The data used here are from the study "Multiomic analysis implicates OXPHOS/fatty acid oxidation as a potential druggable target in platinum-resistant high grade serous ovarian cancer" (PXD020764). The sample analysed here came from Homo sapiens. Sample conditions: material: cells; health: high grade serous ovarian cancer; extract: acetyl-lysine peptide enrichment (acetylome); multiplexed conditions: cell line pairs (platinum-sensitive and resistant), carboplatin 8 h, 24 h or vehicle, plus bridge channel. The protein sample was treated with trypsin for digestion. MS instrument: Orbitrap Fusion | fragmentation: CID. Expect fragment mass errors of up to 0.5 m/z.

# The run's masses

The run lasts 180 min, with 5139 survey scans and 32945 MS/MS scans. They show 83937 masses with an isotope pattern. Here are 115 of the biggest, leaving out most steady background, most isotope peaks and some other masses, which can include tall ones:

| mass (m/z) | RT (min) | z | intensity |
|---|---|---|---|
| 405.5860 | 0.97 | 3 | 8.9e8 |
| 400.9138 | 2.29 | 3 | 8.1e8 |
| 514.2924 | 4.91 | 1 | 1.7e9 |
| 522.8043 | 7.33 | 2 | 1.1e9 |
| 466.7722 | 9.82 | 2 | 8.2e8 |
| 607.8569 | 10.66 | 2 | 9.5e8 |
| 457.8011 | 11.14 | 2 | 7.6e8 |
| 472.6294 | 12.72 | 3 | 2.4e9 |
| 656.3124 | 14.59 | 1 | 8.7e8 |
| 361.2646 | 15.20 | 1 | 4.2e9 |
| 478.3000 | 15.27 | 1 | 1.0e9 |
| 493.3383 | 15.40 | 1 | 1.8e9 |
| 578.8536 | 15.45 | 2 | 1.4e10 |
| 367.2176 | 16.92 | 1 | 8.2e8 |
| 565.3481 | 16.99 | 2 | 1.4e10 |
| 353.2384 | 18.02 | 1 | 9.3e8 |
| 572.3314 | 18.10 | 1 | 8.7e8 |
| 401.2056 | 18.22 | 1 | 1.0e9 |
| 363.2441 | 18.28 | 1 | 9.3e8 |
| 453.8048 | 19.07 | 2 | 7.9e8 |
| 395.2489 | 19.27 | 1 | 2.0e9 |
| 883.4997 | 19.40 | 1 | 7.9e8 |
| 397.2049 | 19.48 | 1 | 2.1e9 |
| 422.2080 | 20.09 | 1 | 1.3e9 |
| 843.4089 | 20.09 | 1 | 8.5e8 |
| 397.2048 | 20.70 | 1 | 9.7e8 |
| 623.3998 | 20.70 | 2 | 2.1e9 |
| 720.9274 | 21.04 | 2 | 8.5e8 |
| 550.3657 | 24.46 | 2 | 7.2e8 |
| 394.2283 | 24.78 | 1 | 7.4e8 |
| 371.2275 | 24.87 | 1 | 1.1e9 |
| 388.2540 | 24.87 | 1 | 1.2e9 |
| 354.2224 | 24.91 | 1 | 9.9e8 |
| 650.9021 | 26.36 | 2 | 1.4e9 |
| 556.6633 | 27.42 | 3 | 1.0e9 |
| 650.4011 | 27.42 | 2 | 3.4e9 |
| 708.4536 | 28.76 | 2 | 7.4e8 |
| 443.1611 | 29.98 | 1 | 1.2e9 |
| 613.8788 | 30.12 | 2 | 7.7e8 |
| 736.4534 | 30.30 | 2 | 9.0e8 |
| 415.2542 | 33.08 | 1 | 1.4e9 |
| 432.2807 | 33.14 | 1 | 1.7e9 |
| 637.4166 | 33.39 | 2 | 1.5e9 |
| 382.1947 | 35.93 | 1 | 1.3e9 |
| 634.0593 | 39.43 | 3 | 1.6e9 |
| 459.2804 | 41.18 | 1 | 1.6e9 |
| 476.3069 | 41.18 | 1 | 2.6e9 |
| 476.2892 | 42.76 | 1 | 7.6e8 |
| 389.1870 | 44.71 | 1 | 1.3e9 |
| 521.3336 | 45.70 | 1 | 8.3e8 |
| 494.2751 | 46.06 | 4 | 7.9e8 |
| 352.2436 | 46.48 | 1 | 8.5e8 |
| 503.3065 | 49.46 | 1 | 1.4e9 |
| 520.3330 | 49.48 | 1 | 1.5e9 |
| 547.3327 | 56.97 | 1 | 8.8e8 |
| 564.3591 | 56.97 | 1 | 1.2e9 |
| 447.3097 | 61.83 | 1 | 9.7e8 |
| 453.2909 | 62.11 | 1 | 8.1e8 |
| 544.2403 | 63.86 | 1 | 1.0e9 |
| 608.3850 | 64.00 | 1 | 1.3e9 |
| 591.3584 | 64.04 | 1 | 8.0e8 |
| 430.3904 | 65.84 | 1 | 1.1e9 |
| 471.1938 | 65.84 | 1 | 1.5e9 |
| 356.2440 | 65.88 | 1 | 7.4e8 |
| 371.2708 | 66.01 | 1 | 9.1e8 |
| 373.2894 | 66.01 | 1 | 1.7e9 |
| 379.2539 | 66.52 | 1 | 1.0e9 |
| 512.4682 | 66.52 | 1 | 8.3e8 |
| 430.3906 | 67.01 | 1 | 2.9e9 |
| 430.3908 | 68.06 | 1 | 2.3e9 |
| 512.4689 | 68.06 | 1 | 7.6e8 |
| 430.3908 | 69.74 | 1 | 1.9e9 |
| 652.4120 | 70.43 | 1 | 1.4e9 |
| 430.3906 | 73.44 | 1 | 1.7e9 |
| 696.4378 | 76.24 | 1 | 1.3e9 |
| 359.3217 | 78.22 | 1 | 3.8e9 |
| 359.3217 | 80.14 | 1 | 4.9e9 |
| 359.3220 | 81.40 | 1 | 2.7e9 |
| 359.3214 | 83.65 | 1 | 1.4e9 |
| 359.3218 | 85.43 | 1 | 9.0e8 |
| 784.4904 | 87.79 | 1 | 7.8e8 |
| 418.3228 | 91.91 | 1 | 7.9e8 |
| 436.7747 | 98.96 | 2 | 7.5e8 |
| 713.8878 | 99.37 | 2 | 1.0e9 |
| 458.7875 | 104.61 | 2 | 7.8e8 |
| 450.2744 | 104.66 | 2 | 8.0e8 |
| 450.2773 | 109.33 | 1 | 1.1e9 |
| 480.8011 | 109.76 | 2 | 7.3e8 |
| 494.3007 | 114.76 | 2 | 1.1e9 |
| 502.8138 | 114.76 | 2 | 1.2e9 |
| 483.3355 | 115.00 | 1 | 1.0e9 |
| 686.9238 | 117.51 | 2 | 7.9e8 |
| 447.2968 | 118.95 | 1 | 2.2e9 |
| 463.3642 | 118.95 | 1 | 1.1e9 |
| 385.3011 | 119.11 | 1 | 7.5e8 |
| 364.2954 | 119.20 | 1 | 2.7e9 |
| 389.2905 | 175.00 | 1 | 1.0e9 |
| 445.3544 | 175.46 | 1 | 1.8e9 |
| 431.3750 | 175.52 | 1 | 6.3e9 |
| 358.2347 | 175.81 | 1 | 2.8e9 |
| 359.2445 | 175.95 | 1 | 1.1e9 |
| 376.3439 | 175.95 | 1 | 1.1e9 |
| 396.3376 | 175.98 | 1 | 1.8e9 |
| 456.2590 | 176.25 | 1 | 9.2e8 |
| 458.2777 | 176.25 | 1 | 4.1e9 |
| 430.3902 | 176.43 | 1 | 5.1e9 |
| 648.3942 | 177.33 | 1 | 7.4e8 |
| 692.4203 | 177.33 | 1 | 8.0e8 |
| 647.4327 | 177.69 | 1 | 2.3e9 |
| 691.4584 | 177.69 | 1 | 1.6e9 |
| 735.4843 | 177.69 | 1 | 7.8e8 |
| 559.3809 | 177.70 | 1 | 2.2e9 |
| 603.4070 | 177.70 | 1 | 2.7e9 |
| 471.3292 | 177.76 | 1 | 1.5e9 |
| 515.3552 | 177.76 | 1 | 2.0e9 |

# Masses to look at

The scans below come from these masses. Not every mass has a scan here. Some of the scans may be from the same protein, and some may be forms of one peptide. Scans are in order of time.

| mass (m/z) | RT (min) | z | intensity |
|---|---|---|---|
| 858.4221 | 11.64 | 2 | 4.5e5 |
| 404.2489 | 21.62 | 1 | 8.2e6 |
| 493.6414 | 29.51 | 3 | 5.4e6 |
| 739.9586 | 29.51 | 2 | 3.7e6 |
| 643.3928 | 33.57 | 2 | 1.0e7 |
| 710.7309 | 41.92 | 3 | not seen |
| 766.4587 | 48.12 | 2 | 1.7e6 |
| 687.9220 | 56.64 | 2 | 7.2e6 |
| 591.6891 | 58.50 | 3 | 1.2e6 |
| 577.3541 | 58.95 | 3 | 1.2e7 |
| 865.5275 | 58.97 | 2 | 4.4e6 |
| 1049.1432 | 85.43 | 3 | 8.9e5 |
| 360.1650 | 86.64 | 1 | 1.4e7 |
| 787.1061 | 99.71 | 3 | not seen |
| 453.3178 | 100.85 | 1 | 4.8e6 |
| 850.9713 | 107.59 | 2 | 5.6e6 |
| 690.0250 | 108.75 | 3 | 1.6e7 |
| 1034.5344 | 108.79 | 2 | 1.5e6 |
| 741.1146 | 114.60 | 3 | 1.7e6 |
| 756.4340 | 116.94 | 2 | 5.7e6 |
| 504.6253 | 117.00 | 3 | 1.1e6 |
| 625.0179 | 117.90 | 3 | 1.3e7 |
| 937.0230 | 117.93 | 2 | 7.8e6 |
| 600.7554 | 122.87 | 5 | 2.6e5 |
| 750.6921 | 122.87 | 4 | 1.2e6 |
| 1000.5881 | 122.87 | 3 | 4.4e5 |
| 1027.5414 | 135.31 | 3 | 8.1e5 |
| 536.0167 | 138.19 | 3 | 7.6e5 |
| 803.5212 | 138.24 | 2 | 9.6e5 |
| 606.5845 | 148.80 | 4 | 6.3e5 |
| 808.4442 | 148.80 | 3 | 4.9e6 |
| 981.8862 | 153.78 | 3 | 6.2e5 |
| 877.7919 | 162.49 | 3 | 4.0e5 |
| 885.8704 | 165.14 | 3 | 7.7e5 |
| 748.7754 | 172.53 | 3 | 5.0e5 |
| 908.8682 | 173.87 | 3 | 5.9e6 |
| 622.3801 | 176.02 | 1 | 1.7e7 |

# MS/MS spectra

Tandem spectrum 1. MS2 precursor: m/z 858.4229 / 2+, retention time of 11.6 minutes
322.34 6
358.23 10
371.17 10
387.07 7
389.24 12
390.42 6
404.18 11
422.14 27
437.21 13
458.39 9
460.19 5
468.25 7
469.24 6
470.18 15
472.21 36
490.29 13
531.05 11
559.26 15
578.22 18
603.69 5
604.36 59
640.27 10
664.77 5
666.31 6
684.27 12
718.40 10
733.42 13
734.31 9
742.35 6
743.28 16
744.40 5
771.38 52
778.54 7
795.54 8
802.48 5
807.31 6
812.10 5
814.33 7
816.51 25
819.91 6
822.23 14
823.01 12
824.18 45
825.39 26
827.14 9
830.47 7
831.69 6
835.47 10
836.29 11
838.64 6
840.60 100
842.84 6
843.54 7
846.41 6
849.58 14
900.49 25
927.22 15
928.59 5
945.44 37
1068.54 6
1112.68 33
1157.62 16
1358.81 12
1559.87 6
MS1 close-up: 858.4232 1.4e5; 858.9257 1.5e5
Call: (tmt)-QGGSPDEPDSK(ac)ATR
Est. probability: 0.99
Lower-ranked matches: none close
From: A-kinase anchor protein 8-like (AKAP8L, Q9ULX6)
Fragment annotation: {"y5": 604.36, "b6": 771.38, "y8": 945.44, "b3": 472.21, "b9": 1112.68, "b7": 900.49, "y7": 816.51, "a6": 743.28, "y10": 1157.62, "b4": 559.26, "p-H2O^2": 849.58, "y13": 1358.81, "y9^2": 531.05, "b1": 358.23, "y8-NH3": 928.59}

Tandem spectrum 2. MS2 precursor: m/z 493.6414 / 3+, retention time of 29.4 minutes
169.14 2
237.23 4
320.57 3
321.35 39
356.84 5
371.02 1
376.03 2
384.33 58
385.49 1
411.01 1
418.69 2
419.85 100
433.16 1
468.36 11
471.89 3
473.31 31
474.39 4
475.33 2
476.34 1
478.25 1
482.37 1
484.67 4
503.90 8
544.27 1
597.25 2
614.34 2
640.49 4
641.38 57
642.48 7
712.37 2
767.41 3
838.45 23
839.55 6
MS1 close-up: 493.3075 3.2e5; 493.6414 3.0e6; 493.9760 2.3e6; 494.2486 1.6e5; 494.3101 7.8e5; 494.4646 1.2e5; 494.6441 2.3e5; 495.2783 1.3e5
Call: (tmt)-APAQK(ac)APAPK(tmt)
Est. probability: 0.99
Lower-ranked matches: none close
From: Large ribosomal subunit protein eL14 (RPL14, P50914)
Fragment annotation: {"b6^2": 419.85, "b5^2": 384.33, "y4": 641.38, "y4^2": 321.35, "y2": 473.31, "b6": 838.45, "b7^2": 468.36, "b8^2": 503.90, "y4 13C": 642.48, "b6 13C": 839.55, "y5^2": 356.84, "y2 13C": 474.39, "y2^2": 237.23, "b5": 767.41, "y5": 712.37, "y3": 544.27}

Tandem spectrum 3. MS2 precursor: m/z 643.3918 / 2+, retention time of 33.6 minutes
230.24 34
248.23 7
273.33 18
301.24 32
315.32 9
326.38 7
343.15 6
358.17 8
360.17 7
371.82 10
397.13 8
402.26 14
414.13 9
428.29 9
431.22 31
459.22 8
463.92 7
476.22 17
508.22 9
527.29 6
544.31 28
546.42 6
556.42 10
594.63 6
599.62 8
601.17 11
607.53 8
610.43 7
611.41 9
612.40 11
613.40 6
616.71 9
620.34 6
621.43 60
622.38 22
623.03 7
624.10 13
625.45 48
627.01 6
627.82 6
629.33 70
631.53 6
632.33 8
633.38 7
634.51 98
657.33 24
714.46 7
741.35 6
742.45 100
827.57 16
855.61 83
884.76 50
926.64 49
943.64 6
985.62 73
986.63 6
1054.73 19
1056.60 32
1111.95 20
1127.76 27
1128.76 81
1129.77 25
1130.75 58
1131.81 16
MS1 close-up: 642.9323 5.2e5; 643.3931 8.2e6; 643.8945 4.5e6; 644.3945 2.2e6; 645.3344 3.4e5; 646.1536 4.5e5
Call: (tmt)-ATGK(ac)LIAQGR
Est. probability: 0.99
Lower-ranked matches: none close
From: Acyl-coenzyme A thioesterase 13 (ACOT13, Q9NPJ3)
Fragment annotation: {"b5": 742.45, "p-H2O^2": 634.51, "b6": 855.61, "y9": 985.62, "b4": 629.33, "y8": 884.76, "b7": 926.64, "b1": 301.24, "y4": 431.22, "y5": 544.31, "y6": 657.33, "b8": 1054.73, "a1": 273.33, "y7": 827.57, "b2": 402.26, "b4-NH3": 612.40, "b5^2": 371.82, "b9^2": 556.42, "b4-H2O": 611.41, "b6^2": 428.29, "b3": 459.22, "b7^2": 463.92, "y3": 360.17, "a5": 714.46, "y3-NH3": 343.15, "y5-NH3": 527.29, "y9 13C": 986.63}

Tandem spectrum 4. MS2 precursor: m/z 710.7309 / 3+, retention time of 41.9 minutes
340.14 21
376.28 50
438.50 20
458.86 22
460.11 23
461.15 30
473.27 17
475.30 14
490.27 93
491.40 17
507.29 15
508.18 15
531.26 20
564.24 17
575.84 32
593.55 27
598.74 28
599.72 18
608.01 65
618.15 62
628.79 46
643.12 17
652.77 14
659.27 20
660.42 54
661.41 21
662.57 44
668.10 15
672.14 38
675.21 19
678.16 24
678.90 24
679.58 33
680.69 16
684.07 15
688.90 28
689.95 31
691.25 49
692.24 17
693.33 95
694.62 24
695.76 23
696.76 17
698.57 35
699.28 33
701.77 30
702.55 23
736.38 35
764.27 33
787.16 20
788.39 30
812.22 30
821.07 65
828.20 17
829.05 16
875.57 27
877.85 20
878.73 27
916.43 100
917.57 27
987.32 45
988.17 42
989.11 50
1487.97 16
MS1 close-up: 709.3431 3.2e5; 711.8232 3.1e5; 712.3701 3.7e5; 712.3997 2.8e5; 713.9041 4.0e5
Call: (tmt)-TTVQQEPLESGAK(ac)NK(tmt)
Est. probability: 0.99
Lower-ranked matches: none close
From: YLP motif-containing protein 1 (YLPM1, P49750)
Fragment annotation: {"b6": 916.43, "y2": 490.27, "b13^2": 821.07, "y9^2": 608.01, "y3": 660.42, "y1": 376.28, "b11-H2O^2": 691.25, "b9^2": 628.79, "b10^2 or y10^2": 672.14, "y11^2 or b12^2": 736.38, "y5": 788.39, "y6": 875.57, "b6 13C": 917.57, "b6^2": 458.86, "y3 13C": 661.41, "b3": 531.26, "b4": 659.27, "b14^2": 877.85, "y6^2": 438.50, "y2 13C": 491.40, "b8^2": 564.24, "y2-NH3": 473.27, "b7^2": 507.29}

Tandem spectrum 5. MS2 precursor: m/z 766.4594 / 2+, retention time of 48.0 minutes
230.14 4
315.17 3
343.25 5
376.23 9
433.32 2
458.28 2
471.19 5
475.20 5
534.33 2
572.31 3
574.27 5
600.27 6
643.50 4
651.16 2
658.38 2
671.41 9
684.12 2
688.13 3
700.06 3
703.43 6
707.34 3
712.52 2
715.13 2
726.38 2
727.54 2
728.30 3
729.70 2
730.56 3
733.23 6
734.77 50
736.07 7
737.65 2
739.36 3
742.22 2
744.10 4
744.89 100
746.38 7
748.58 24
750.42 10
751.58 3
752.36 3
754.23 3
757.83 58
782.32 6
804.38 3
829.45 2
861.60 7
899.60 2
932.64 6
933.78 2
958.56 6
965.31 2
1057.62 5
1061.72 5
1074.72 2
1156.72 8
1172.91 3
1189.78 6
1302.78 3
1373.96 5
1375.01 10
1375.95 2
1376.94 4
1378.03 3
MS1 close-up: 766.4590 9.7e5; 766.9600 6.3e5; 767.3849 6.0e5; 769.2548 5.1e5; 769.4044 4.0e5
Call: (tmt)-IQEAGTEVVK(tmt)
Est. probability: 0.99
Lower-ranked matches: none close
From: Malate dehydrogenase, mitochondrial (MDH2, P40926)
Fragment annotation: {"p-H2O^2": 757.83, "y1": 376.23, "b4": 671.41, "b9": 1156.72, "y6": 861.60, "y9": 1189.78, "b3": 600.27, "b7": 958.56, "y7": 932.64, "y4": 703.43, "b8": 1057.62, "y2": 475.20, "b1": 343.25, "y3": 574.27, "b2": 471.19, "y8": 1061.72, "a4": 643.50, "y5": 804.38, "a3": 572.31, "b5": 728.30, "a1": 315.17, "b6": 829.45, "y2-NH3": 458.28, "y7 13C": 933.78}

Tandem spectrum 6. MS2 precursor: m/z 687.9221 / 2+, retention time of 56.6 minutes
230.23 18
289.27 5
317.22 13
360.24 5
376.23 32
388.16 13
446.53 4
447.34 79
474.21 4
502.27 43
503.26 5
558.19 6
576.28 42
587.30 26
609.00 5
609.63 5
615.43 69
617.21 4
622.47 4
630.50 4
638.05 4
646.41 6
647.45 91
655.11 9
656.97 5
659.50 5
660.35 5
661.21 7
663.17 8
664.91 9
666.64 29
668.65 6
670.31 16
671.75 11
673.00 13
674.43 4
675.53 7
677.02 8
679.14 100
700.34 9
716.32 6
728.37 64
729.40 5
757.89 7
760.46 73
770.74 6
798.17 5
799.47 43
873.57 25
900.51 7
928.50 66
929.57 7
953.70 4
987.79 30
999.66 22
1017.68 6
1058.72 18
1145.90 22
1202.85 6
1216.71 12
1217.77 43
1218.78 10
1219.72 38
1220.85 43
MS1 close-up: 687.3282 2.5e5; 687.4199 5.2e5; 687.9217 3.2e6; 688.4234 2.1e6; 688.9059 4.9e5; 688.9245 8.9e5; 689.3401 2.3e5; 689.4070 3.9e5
Call: (tmt)-QSK(ac)LAEAK(tmt)
Est. probability: 0.95
Lower-ranked matches: none close
From: Golgin subfamily A member 6-like protein 1 (GOLGA6L1, Q8N7Z2) (or a close relative)
Fragment annotation: {"p-H2O^2": 679.14, "y4": 647.45, "y2": 447.34, "y5": 760.46, "b3": 615.43, "b6": 928.50, "b4": 728.37, "b5": 799.47, "y3": 576.28, "y1": 376.23, "a3": 587.30, "b7 or y7-H2O": 999.66, "a6": 900.51, "b6 13C": 929.57, "y7": 1017.68, "b4 13C": 729.40}

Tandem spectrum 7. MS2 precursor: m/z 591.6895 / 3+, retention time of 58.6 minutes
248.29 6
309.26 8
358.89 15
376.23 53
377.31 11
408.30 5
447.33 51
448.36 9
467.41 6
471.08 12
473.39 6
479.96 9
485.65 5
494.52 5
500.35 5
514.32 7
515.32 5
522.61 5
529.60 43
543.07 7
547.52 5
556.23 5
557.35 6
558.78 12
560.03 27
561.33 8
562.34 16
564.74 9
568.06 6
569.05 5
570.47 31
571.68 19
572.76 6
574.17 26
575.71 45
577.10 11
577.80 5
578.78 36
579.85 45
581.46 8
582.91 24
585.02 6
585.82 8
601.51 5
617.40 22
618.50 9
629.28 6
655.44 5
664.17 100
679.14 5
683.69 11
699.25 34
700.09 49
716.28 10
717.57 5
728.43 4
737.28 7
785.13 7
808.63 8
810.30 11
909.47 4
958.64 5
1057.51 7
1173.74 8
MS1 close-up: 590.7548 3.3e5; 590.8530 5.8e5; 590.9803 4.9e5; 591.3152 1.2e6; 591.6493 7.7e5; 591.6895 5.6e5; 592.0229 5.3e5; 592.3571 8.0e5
Against scan 5, the neutral mass is about 241.14 Da heavier. Recurring here: that scan's b5, b7, b8 and y1. Moved by the same mass: scan 5's y7 to 1173.74 (y9 here).
Call: (tmt)-IQEAGTEVVK(ac)AK(tmt)
Est. probability: 0.99
Lower-ranked matches: none close
From: Malate dehydrogenase, mitochondrial (MDH2, P40926)
Fragment annotation: {"b10^2": 664.17, "y1": 376.23, "y2": 447.33, "b8^2": 529.60, "b9^2": 578.78, "b11^2": 699.25, "y3": 617.40, "y4^2": 358.89, "b2 or b7-H2O^2": 471.08, "y1 13C": 377.31, "y4 or y11^2": 716.28, "y2 13C": 448.36, "b7^2": 479.96, "y3 13C": 618.50, "p-H2O^3": 585.82, "y3^2": 309.26, "y9": 1173.74, "b8": 1057.51, "b7": 958.64, "y5^2": 408.30, "b5": 728.43}

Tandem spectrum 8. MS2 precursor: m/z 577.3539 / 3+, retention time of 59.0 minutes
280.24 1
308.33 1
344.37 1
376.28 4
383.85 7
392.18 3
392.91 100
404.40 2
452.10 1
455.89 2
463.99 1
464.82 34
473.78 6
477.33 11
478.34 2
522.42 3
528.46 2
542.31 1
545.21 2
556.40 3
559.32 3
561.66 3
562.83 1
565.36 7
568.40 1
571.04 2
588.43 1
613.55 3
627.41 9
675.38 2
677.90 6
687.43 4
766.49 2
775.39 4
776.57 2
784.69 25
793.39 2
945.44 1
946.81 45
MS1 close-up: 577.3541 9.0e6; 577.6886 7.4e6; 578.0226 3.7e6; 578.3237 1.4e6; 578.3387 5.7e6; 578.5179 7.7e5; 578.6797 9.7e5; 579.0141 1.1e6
Call: (tmt)-GTSISTK(ac)PPLTK(tmt)
Est. probability: 0.99
Lower-ranked matches: none close
From: Replication factor C subunit 4 (RFC4, P35249)
Fragment annotation: {"y5^2": 392.91, "b7-H2O^2": 464.82, "y5": 784.69, "y2": 477.33, "b10^2": 627.41, "b11^2": 677.90, "b7^2": 473.78, "y1": 376.28, "y4": 687.43, "b8^2": 522.42, "y5-H2O": 766.49, "b5": 675.38, "y2 13C": 478.34}

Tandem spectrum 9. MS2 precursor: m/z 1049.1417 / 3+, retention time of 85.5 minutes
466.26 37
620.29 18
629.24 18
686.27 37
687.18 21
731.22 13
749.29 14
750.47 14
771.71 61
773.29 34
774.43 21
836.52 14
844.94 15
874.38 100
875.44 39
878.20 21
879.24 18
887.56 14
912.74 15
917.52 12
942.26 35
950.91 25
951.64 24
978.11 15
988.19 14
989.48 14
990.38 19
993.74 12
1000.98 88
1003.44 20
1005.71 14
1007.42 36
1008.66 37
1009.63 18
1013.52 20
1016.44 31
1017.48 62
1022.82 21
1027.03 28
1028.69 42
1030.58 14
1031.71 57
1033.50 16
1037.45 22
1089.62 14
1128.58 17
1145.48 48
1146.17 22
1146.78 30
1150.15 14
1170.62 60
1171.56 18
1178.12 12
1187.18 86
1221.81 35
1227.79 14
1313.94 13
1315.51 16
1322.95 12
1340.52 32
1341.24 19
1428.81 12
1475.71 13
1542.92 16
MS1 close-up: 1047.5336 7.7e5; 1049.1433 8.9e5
Call: unassigned

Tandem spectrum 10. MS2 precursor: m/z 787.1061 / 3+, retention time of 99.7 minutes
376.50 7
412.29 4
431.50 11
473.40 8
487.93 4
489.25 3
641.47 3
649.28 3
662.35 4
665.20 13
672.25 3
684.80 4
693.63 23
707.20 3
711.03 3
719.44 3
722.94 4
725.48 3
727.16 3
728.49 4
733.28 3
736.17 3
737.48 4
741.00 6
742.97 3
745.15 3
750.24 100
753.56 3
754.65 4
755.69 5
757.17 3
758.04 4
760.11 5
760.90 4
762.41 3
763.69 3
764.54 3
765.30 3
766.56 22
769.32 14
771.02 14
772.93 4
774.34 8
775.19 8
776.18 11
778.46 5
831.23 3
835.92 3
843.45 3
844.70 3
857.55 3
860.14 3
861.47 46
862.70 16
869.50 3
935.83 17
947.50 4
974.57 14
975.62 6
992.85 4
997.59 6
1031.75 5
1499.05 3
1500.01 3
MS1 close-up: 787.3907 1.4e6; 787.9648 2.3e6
Call: (tmt)-AAVK(ac)GYLGPEQLPDC(cam)LK(tmt)
Est. probability: 0.99
Lower-ranked matches: none close
From: Malate dehydrogenase, mitochondrial (MDH2, P40926)
Fragment annotation: {"y11^2 or b12^2": 750.24, "y5 or b6": 861.47, "b11^2 or y10^2": 693.63, "b15^2 or y14-H2O^2": 935.83, "y6 or b7": 974.57, "y9^2": 665.20, "b6^2 or y5^2": 431.50, "b8": 1031.75, "y13^2": 860.14, "b4": 641.47}

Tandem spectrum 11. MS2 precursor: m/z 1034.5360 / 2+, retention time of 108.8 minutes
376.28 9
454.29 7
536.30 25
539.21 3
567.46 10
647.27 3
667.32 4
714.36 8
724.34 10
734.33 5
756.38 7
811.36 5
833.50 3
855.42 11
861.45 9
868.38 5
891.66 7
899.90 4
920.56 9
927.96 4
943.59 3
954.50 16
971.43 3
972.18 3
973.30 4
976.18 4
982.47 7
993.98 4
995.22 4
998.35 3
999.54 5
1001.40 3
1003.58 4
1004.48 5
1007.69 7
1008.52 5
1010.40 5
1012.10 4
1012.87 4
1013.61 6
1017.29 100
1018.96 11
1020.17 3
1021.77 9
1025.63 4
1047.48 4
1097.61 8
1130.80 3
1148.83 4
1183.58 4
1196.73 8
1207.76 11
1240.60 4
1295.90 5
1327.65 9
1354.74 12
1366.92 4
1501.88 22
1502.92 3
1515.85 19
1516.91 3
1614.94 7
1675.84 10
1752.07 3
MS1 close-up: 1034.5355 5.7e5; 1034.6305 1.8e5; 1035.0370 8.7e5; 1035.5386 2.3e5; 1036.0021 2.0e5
Call: (tmt)-SHIFFWTWSGNSLTR
Est. probability: 0.99
Lower-ranked matches: none close
From: Echinoderm microtubule-associated protein-like 4 (EML4, Q9HC35)
Fragment annotation: {"y12": 1501.88, "y11": 1354.74, "y10": 1207.76, "b3": 567.46, "y9": 1021.77, "b5": 861.45, "y8": 920.56, "b4": 714.36, "y13": 1614.94, "b2": 454.29, "y7": 734.33, "b6": 1047.48, "p-H2O^2": 1025.63, "b7": 1148.83, "y9-H2O": 1003.58, "b7-H2O": 1130.80, "a5": 833.50, "y12 13C": 1502.92, "y14": 1752.07, "y6": 647.27}

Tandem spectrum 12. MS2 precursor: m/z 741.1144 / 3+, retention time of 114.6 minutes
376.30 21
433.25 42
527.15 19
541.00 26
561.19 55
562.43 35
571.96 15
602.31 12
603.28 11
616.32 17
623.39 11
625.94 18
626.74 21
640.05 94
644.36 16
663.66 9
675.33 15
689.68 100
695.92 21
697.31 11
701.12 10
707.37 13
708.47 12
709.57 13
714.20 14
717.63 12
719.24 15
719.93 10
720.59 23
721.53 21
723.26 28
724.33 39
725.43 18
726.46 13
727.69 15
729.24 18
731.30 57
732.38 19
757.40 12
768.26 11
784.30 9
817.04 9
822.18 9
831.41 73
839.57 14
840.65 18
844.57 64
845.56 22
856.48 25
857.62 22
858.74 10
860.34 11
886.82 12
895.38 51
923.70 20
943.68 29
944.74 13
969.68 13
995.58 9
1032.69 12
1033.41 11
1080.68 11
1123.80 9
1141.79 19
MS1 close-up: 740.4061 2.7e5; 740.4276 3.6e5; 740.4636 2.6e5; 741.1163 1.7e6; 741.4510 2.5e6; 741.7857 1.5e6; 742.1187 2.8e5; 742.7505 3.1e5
Call: (tmt)-LGEDIVITAHVLK(ac)QGK(tmt)
Est. probability: 0.99
Lower-ranked matches: none close
From: Acyl-coenzyme A thioesterase 13 (ACOT13, Q9NPJ3)
Fragment annotation: {"b11^2": 689.68, "b10^2": 640.05, "b13^2": 831.41, "y5": 844.57, "y4": 731.30, "y3": 561.19, "b14^2": 895.38, "y2": 433.25, "y6": 943.68, "y7^2": 541.00, "b6": 856.48, "y5 13C": 845.56, "y1": 376.30, "b15^2": 923.70, "y4 13C": 732.38, "b9": 1141.79, "b15^3 or a4": 616.32, "b4": 644.36, "b7": 969.68, "y6 13C": 944.74, "b5": 757.40, "y7": 1080.68}

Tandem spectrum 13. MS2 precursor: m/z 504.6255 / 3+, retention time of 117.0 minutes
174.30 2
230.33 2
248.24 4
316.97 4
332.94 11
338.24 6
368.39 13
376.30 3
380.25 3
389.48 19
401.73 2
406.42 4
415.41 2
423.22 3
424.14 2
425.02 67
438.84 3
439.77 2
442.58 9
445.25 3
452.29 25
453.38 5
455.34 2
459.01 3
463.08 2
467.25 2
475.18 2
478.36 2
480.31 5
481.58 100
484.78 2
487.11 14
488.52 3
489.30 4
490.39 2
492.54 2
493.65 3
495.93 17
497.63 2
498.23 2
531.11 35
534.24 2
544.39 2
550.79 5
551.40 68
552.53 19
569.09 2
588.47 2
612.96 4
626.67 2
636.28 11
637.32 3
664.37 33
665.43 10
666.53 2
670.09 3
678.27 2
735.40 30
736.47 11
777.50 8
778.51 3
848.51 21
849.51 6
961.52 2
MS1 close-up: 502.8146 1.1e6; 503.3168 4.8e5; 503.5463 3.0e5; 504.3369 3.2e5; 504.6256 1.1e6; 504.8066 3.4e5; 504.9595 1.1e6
Call: (tmt)-MGFAVLLVNYR
Est. probability: 0.99
Lower-ranked matches: none close
From: Acylamino-acid-releasing enzyme (APEH, P13798)
Fragment annotation: {"b7^2": 481.58, "y4": 551.40, "b6^2": 425.02, "b8^2": 531.11, "y5": 664.37, "b5": 735.40, "y3": 452.29, "b6": 848.51, "y4 13C": 552.53, "y6^2": 389.48, "b5^2": 368.39, "b4": 636.28, "y5^2": 332.94, "b5 13C": 736.47, "y5 13C": 665.43, "y6": 777.50, "y2": 338.24, "b6 13C": 849.51, "y3 13C": 453.38, "y7^2": 438.84, "b4 13C": 637.32, "y6 13C": 778.51, "b7": 961.52}

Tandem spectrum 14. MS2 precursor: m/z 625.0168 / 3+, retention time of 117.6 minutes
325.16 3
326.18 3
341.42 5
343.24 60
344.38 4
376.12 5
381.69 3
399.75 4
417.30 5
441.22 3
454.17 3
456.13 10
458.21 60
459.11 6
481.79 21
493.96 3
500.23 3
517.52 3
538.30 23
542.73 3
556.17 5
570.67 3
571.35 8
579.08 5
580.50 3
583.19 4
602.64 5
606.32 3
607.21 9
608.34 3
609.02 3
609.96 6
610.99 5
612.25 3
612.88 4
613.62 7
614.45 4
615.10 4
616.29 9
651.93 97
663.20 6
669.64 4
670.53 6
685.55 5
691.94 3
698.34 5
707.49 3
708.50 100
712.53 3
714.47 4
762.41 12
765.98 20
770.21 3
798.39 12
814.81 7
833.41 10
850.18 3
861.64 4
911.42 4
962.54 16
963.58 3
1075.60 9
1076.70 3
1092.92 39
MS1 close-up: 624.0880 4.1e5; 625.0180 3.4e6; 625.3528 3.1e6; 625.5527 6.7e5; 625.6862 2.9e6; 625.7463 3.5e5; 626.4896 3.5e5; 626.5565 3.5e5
Call: (tmt)-ANTFVAELK(ac)GLDPAR
Est. probability: 0.99
Lower-ranked matches: none close
From: Malate dehydrogenase, mitochondrial (MDH2, P40926)
Fragment annotation: {"b11^2": 708.50, "b10^2": 651.93, "y4": 458.21, "y3": 343.24, "b8^2": 538.30, "b7^2": 481.79, "b12^2": 765.98, "b7": 962.54, "b5": 762.41, "y7": 798.39, "y8^2": 456.13, "b6": 833.41, "b8": 1075.60, "y5": 571.35, "y4 13C": 459.11, "y8": 911.42, "y7^2": 399.75, "y3-NH3": 326.18, "b8 13C": 1076.70, "y4-NH3": 441.22, "y3-H2O": 325.16, "b7 13C": 963.58}

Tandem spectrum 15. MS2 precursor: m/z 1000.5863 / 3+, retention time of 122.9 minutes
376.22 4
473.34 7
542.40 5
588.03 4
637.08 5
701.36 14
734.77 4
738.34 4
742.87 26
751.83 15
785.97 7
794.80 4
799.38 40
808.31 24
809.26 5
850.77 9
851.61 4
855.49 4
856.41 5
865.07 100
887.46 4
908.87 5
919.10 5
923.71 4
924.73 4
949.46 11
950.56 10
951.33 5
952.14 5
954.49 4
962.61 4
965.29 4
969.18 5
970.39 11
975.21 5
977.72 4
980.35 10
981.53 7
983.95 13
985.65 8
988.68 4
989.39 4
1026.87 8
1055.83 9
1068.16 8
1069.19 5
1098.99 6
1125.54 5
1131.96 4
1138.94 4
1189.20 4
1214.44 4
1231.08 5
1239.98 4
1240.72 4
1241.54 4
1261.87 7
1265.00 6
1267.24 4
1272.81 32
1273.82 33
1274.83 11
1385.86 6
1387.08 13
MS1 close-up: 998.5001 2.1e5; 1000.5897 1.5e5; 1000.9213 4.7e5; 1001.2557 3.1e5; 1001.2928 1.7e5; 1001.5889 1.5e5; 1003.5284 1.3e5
Call: (tmt)-VNVPVIGGHAGK(ac)TIIPLISQC(cam)TPK(tmt)
Est. probability: 0.99
Lower-ranked matches: none close
From: Malate dehydrogenase, mitochondrial (MDH2, P40926)
Fragment annotation: {"b14-H2O^2 or b14-NH3^2": 799.38, "y9": 1272.81, "b13-H2O^2 or b13-NH3^2": 742.87, "b14^2": 808.31, "b13^2": 751.83, "b12^2": 701.36, "y6": 949.46, "y2": 473.34, "y10": 1385.86, "b3": 542.40, "y1": 376.22, "b5": 738.34}

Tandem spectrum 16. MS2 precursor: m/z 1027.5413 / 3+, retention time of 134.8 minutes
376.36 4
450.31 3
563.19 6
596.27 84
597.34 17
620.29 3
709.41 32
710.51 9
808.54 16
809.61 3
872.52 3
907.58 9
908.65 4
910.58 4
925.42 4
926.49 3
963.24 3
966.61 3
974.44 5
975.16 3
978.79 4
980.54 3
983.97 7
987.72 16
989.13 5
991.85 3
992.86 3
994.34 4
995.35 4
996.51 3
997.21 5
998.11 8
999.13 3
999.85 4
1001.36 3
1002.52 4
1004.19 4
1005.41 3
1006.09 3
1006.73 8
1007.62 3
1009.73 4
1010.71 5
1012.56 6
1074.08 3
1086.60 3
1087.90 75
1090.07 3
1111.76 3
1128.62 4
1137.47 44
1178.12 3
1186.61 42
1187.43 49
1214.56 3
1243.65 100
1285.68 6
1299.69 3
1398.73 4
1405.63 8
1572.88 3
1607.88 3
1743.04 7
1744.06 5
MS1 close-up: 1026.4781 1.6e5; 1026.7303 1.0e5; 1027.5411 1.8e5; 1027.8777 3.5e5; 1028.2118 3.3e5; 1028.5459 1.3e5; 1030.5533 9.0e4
Call: (tmt)-GYLGPEQLPDC(cam)LK(ac)GC(cam)DVVVIPAGVPR
Est. probability: 0.99
Lower-ranked matches: none close
From: Malate dehydrogenase, mitochondrial (MDH2, P40926)
Fragment annotation: {"y6": 596.27, "b17^2": 1087.90, "b18^2": 1137.47, "b19^2": 1186.61, "y7": 709.41, "y6 13C": 597.34, "y8": 808.54, "y9": 907.58, "y7 13C": 710.51, "y10": 1006.73, "b13": 1743.04, "b3": 563.19, "b7": 974.44, "b13 13C": 1744.06, "y9 13C": 908.65, "y8 13C": 809.61, "b2": 450.31, "b12": 1572.88, "b15^2": 980.54, "b4": 620.29, "y10 13C": 1007.62, "b10": 1299.69}

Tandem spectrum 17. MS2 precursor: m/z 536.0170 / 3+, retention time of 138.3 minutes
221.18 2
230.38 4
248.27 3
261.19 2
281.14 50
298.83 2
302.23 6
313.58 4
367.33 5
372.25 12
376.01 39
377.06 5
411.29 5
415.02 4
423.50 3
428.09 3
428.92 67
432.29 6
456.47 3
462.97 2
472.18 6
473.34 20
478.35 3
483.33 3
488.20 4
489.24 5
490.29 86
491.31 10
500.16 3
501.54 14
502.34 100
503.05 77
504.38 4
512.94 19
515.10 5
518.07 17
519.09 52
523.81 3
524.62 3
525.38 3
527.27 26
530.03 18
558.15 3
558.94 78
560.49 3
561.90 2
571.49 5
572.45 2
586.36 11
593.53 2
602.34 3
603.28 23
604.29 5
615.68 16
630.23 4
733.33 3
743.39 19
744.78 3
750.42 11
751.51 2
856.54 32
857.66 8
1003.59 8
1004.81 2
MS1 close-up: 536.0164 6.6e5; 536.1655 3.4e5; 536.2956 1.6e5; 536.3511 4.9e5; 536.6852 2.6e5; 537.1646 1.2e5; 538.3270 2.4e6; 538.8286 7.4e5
Call: (tmt)-TISVILFLNK(tmt)
Est. probability: 0.99
Lower-ranked matches: none close
From: Guanine nucleotide-binding protein G(s) subunit alpha isoforms short (GNAS, P63092)
Fragment annotation: {"b7^2": 502.34, "y2": 490.29, "b8^2": 558.94, "b6^2": 428.92, "y4^2 or y1": 376.01, "b6": 856.54, "y3": 603.28, "y2-NH3": 473.34, "b5": 743.39, "b9^2": 615.68, "b5^2": 372.25, "y4": 750.42, "y3-NH3": 586.36, "y2 13C": 491.31, "b6 13C": 857.66, "b7": 1003.59, "y5^2": 432.29, "y3 13C": 604.29, "y4 13C": 751.51}

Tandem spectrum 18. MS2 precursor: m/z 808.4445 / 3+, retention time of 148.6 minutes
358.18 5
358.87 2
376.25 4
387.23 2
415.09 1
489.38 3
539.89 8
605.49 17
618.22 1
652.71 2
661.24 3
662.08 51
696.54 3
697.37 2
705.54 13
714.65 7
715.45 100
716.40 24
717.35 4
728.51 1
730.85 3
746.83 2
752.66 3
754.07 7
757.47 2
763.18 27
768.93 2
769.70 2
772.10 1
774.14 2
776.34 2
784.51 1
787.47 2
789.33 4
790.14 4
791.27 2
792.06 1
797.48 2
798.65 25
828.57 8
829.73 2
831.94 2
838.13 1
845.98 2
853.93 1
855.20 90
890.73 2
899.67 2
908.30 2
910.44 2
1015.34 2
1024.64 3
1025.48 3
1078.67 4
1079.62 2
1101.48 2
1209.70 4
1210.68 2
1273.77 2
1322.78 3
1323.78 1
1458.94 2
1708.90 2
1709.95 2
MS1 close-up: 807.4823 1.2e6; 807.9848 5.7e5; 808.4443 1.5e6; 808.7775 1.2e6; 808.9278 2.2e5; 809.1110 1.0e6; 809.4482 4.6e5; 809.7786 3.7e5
Call: (tmt)-VSSFEEK(ac)MISDAIPELK(tmt)
Est. probability: 0.99
Lower-ranked matches: none close
From: Malate dehydrogenase, mitochondrial (MDH2, P40926)
Fragment annotation: {"y4": 715.45, "b13^2": 855.20, "b9^2": 662.08, "b11^2": 763.18, "b12^2": 798.65, "y4 13C": 716.40, "b8^2": 605.49, "b10^2": 705.54, "b7^2": 539.89, "y5": 828.57, "b11-H2O^2": 754.07, "y1": 376.25, "b8": 1209.70, "b7": 1078.67, "b16^2": 1024.64, "b10-H2O^2": 696.54, "b9": 1322.78, "y2": 489.38, "y5 13C": 829.73, "b13": 1708.90, "b13-H2O^2": 845.98, "b8 13C": 1210.68, "b7 13C": 1079.62, "b13 13C": 1709.95, "b9 13C": 1323.78}

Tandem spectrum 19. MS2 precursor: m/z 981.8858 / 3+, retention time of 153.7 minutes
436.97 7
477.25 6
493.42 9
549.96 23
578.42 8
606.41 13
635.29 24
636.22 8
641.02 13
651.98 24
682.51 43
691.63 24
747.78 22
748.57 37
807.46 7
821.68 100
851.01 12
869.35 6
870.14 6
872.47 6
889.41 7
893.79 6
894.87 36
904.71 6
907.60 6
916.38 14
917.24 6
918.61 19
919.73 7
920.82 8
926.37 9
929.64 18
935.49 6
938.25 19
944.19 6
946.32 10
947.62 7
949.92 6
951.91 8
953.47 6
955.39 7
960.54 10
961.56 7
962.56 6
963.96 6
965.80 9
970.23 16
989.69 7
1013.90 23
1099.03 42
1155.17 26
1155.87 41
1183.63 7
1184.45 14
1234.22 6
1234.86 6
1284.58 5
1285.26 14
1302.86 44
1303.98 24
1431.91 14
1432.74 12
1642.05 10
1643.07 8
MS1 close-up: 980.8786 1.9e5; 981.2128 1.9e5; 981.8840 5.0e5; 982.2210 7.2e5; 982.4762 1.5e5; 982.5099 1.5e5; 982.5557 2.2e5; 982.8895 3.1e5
Call: (tmt)-NDHLYILLSTLEPTDAGILGTTK(tmt)
Est. probability: 0.99
Lower-ranked matches: none close
From: Melanoma-associated antigen D2 (MAGED2, Q9UNF1)
Fragment annotation: {"b12^2": 821.68, "y11": 1302.86, "b18^2": 1099.03, "y5": 748.57, "b19^2": 1155.17, "y11 13C": 1303.98, "y11^2": 651.98, "b7^2": 549.96, "b16^2": 1013.90, "y7": 918.61, "y12": 1431.91, "b8^2": 606.41, "y12 13C": 1432.74, "b12": 1642.05, "b6^2": 493.42, "b14^2": 920.82, "b12 13C": 1643.07, "y8": 989.69, "b20^2": 1183.63, "b5^2": 436.97, "y7 13C": 919.73, "b5": 872.47}

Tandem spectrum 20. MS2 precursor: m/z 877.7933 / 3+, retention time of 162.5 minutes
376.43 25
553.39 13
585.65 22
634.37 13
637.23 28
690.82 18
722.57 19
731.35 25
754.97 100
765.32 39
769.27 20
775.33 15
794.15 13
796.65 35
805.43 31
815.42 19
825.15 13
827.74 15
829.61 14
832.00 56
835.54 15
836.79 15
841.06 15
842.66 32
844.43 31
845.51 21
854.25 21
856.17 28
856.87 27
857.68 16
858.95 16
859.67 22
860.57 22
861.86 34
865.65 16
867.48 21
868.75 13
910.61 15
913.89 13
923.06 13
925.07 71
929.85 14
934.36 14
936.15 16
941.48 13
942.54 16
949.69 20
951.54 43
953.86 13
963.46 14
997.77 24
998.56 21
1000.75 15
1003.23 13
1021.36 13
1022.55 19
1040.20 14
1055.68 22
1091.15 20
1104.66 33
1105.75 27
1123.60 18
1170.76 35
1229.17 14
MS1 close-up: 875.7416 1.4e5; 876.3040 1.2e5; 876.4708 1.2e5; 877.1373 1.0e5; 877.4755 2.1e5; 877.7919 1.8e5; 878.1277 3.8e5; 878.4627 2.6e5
Call: (tmt)-HLMTLVMDPLQTASVQWFER
Est. probability: 0.99
Lower-ranked matches: none close
From: Adenylosuccinate lyase (ADSL, P30566)
Fragment annotation: {"b11^2": 754.97, "b15-H2O^2": 925.07, "b13-H2O^2": 832.00, "y7": 951.54, "y5": 765.32, "b12-H2O^2": 796.65, "b8": 1170.76, "b12^2": 805.43, "y4": 637.23, "y12^2": 731.35, "b7": 1055.68, "b17^2": 1091.15, "y8": 1022.55, "y9": 1123.60, "b10^2": 690.82, "b13^2": 841.06, "b19^2": 1229.17, "b9^2": 634.37}

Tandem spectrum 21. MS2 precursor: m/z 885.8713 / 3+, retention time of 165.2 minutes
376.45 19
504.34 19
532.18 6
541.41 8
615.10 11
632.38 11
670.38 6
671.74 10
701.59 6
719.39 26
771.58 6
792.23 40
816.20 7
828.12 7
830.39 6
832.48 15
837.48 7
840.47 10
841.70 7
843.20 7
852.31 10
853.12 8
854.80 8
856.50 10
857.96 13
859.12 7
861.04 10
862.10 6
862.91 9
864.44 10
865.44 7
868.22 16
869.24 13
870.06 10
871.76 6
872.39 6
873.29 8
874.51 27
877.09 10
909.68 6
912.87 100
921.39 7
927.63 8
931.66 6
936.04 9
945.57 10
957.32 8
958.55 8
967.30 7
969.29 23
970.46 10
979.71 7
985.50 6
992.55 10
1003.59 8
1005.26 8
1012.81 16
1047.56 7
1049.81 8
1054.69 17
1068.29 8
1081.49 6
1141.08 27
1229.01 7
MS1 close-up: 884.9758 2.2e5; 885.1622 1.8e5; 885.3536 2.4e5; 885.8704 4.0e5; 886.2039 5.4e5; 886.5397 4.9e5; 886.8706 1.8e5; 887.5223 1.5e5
Call: (tmt)-LLQQQQLFLQLQILSQQK(tmt)
Est. probability: 0.90
Lower-ranked matches: none close
From: Myocardin-related transcription factor B (MRTFB, Q9ULH7)
Fragment annotation: {"b13^2": 912.87, "b11^2": 792.23, "b17^2": 1141.08, "y4": 719.39, "b14^2": 969.29, "y2": 504.34, "b15^2": 1012.81, "y5": 832.48, "y3": 632.38, "b12^2": 856.50, "b9^2": 671.74, "b5": 840.47, "y6": 945.57, "b7^2": 541.41, "y6-H2O": 927.63, "b15-H2O^2": 1003.59, "b7": 1081.49}

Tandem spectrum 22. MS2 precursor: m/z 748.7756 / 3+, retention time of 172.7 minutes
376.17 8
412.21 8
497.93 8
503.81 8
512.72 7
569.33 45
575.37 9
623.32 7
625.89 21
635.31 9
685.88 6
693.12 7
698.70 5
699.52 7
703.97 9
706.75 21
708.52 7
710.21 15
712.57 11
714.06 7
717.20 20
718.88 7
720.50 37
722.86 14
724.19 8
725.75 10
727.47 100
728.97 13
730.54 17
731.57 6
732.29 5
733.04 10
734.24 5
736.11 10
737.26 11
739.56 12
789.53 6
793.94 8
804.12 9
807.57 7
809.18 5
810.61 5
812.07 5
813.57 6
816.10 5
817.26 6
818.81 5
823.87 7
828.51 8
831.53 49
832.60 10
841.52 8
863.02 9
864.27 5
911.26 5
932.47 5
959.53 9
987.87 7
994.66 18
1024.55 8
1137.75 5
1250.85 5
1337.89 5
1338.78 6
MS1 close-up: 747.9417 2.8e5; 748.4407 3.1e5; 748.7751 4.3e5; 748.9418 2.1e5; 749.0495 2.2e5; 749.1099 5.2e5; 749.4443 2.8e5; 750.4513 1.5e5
Call: (tmt)-AFVYLSNLLYPVPLIHR
Est. probability: 0.99
Lower-ranked matches: none close
From: Kinesin-like protein KIF1B (KIF1B, O60333)
Fragment annotation: {"y7": 831.53, "b8^2": 569.33, "b9^2": 625.89, "y8": 994.66, "b4": 710.21, "y7 13C": 832.60, "y5": 635.31, "y8^2": 497.93, "b7": 1024.55, "y7-H2O": 813.57, "b9": 1250.85, "b8": 1137.75}

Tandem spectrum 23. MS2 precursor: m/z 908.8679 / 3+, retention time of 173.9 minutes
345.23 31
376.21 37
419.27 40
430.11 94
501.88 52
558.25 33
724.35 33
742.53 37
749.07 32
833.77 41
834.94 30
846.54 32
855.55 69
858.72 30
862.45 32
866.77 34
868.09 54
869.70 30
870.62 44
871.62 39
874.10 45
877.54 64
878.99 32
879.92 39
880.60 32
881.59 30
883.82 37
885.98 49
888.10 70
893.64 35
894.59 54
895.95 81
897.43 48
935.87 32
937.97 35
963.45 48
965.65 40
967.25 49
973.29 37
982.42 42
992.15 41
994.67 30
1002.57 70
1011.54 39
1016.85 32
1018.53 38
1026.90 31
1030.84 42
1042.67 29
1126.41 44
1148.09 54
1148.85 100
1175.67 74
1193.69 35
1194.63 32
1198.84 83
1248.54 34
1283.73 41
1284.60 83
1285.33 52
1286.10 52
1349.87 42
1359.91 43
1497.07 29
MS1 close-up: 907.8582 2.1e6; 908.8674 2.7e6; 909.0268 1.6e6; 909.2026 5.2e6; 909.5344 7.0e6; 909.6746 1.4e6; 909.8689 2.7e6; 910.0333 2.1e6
Call: (tmt)-VTPQSLFILFGVYGDVQRVK(tmt)
Est. probability: 0.99
Lower-ranked matches: none close
From: Polypyrimidine tract-binding protein 1 (PTBP1, P26599)
Fragment annotation: {"y19^2": 1198.84, "b7": 1002.57, "b6": 855.55, "y18^2": 1148.09, "y7": 1030.84, "y10": 1349.87, "y15^2": 992.15, "y1": 376.21, "b5": 742.53, "y8": 1193.69, "y13^2": 862.45, "y8 13C": 1194.63, "y11^2": 749.07, "y14^2": 935.87, "y5": 858.72, "y11": 1497.07}

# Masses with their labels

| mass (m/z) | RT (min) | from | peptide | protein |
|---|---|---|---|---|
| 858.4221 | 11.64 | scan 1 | (tmt)-QGGSPDEPDSK(ac)ATR | AKAP8L |
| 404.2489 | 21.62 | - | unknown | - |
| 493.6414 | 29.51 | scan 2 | (tmt)-APAQK(ac)APAPK(tmt) | RPL14 |
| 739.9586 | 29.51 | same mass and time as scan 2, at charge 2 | (tmt)-APAQK(ac)APAPK(tmt) | RPL14 |
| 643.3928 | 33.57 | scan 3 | (tmt)-ATGK(ac)LIAQGR | ACOT13 |
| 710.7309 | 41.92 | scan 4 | (tmt)-TTVQQEPLESGAK(ac)NK(tmt) | YLPM1 |
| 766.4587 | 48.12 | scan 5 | (tmt)-IQEAGTEVVK(tmt) | MDH2 |
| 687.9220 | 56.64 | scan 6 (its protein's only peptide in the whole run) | (tmt)-QSK(ac)LAEAK(tmt) | GOLGA6L1 (or a close relative) (rests on one peptide) |
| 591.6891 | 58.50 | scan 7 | (tmt)-IQEAGTEVVK(ac)AK(tmt) | MDH2 |
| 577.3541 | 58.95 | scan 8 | (tmt)-GTSISTK(ac)PPLTK(tmt) | RFC4 |
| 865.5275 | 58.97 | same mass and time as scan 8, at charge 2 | (tmt)-GTSISTK(ac)PPLTK(tmt) | RFC4 |
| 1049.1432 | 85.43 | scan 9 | unknown | - |
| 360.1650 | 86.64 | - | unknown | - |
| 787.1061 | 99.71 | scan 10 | (tmt)-AAVK(ac)GYLGPEQLPDC(cam)LK(tmt) | MDH2 |
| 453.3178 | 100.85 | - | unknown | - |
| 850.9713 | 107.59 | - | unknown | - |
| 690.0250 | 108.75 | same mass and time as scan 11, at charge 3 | (tmt)-SHIFFWTWSGNSLTR | EML4 |
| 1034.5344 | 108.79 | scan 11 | (tmt)-SHIFFWTWSGNSLTR | EML4 |
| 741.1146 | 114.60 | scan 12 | (tmt)-LGEDIVITAHVLK(ac)QGK(tmt) | ACOT13 |
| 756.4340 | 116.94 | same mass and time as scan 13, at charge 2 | (tmt)-MGFAVLLVNYR | APEH |
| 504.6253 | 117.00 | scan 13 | (tmt)-MGFAVLLVNYR | APEH |
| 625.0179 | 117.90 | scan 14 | (tmt)-ANTFVAELK(ac)GLDPAR | MDH2 |
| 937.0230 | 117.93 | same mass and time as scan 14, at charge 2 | (tmt)-ANTFVAELK(ac)GLDPAR | MDH2 |
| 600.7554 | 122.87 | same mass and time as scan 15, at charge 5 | (tmt)-VNVPVIGGHAGK(ac)TIIPLISQC(cam)TPK(tmt) | MDH2 |
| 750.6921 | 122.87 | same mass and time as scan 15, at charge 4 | (tmt)-VNVPVIGGHAGK(ac)TIIPLISQC(cam)TPK(tmt) | MDH2 |
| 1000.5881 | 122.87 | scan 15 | (tmt)-VNVPVIGGHAGK(ac)TIIPLISQC(cam)TPK(tmt) | MDH2 |
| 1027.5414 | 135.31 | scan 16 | (tmt)-GYLGPEQLPDC(cam)LK(ac)GC(cam)DVVVIPAGVPR | MDH2 |
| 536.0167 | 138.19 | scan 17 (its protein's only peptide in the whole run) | (tmt)-TISVILFLNK(tmt) | GNAS (rests on one peptide) |
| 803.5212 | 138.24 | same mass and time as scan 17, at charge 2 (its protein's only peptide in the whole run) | (tmt)-TISVILFLNK(tmt) | GNAS (rests on one peptide) |
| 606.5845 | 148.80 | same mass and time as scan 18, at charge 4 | (tmt)-VSSFEEK(ac)MISDAIPELK(tmt) | MDH2 |
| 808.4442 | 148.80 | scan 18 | (tmt)-VSSFEEK(ac)MISDAIPELK(tmt) | MDH2 |
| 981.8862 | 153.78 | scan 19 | (tmt)-NDHLYILLSTLEPTDAGILGTTK(tmt) | MAGED2 |
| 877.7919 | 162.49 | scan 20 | (tmt)-HLMTLVMDPLQTASVQWFER | ADSL |
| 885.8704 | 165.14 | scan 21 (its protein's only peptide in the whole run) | (tmt)-LLQQQQLFLQLQILSQQK(tmt) | MRTFB (rests on one peptide) |
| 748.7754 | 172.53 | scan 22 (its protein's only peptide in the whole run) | (tmt)-AFVYLSNLLYPVPLIHR | KIF1B (rests on one peptide) |
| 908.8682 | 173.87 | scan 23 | (tmt)-VTPQSLFILFGVYGDVQRVK(tmt) | PTBP1 |
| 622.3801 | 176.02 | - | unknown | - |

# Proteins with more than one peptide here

- Scans 3 and 12: 2 peptides of Acyl-coenzyme A thioesterase 13 (ACOT13, Q9NPJ3). These scans cover residues 96-111 and 124-133 of its 140 residues.
- Scans 5, 7, 10, 14, 15, 16 and 18: 7 peptides of Malate dehydrogenase, mitochondrial (MDH2, P40926). These scans cover residues 75-104, 177-215, 230-241 and 308-324 of its 338 residues.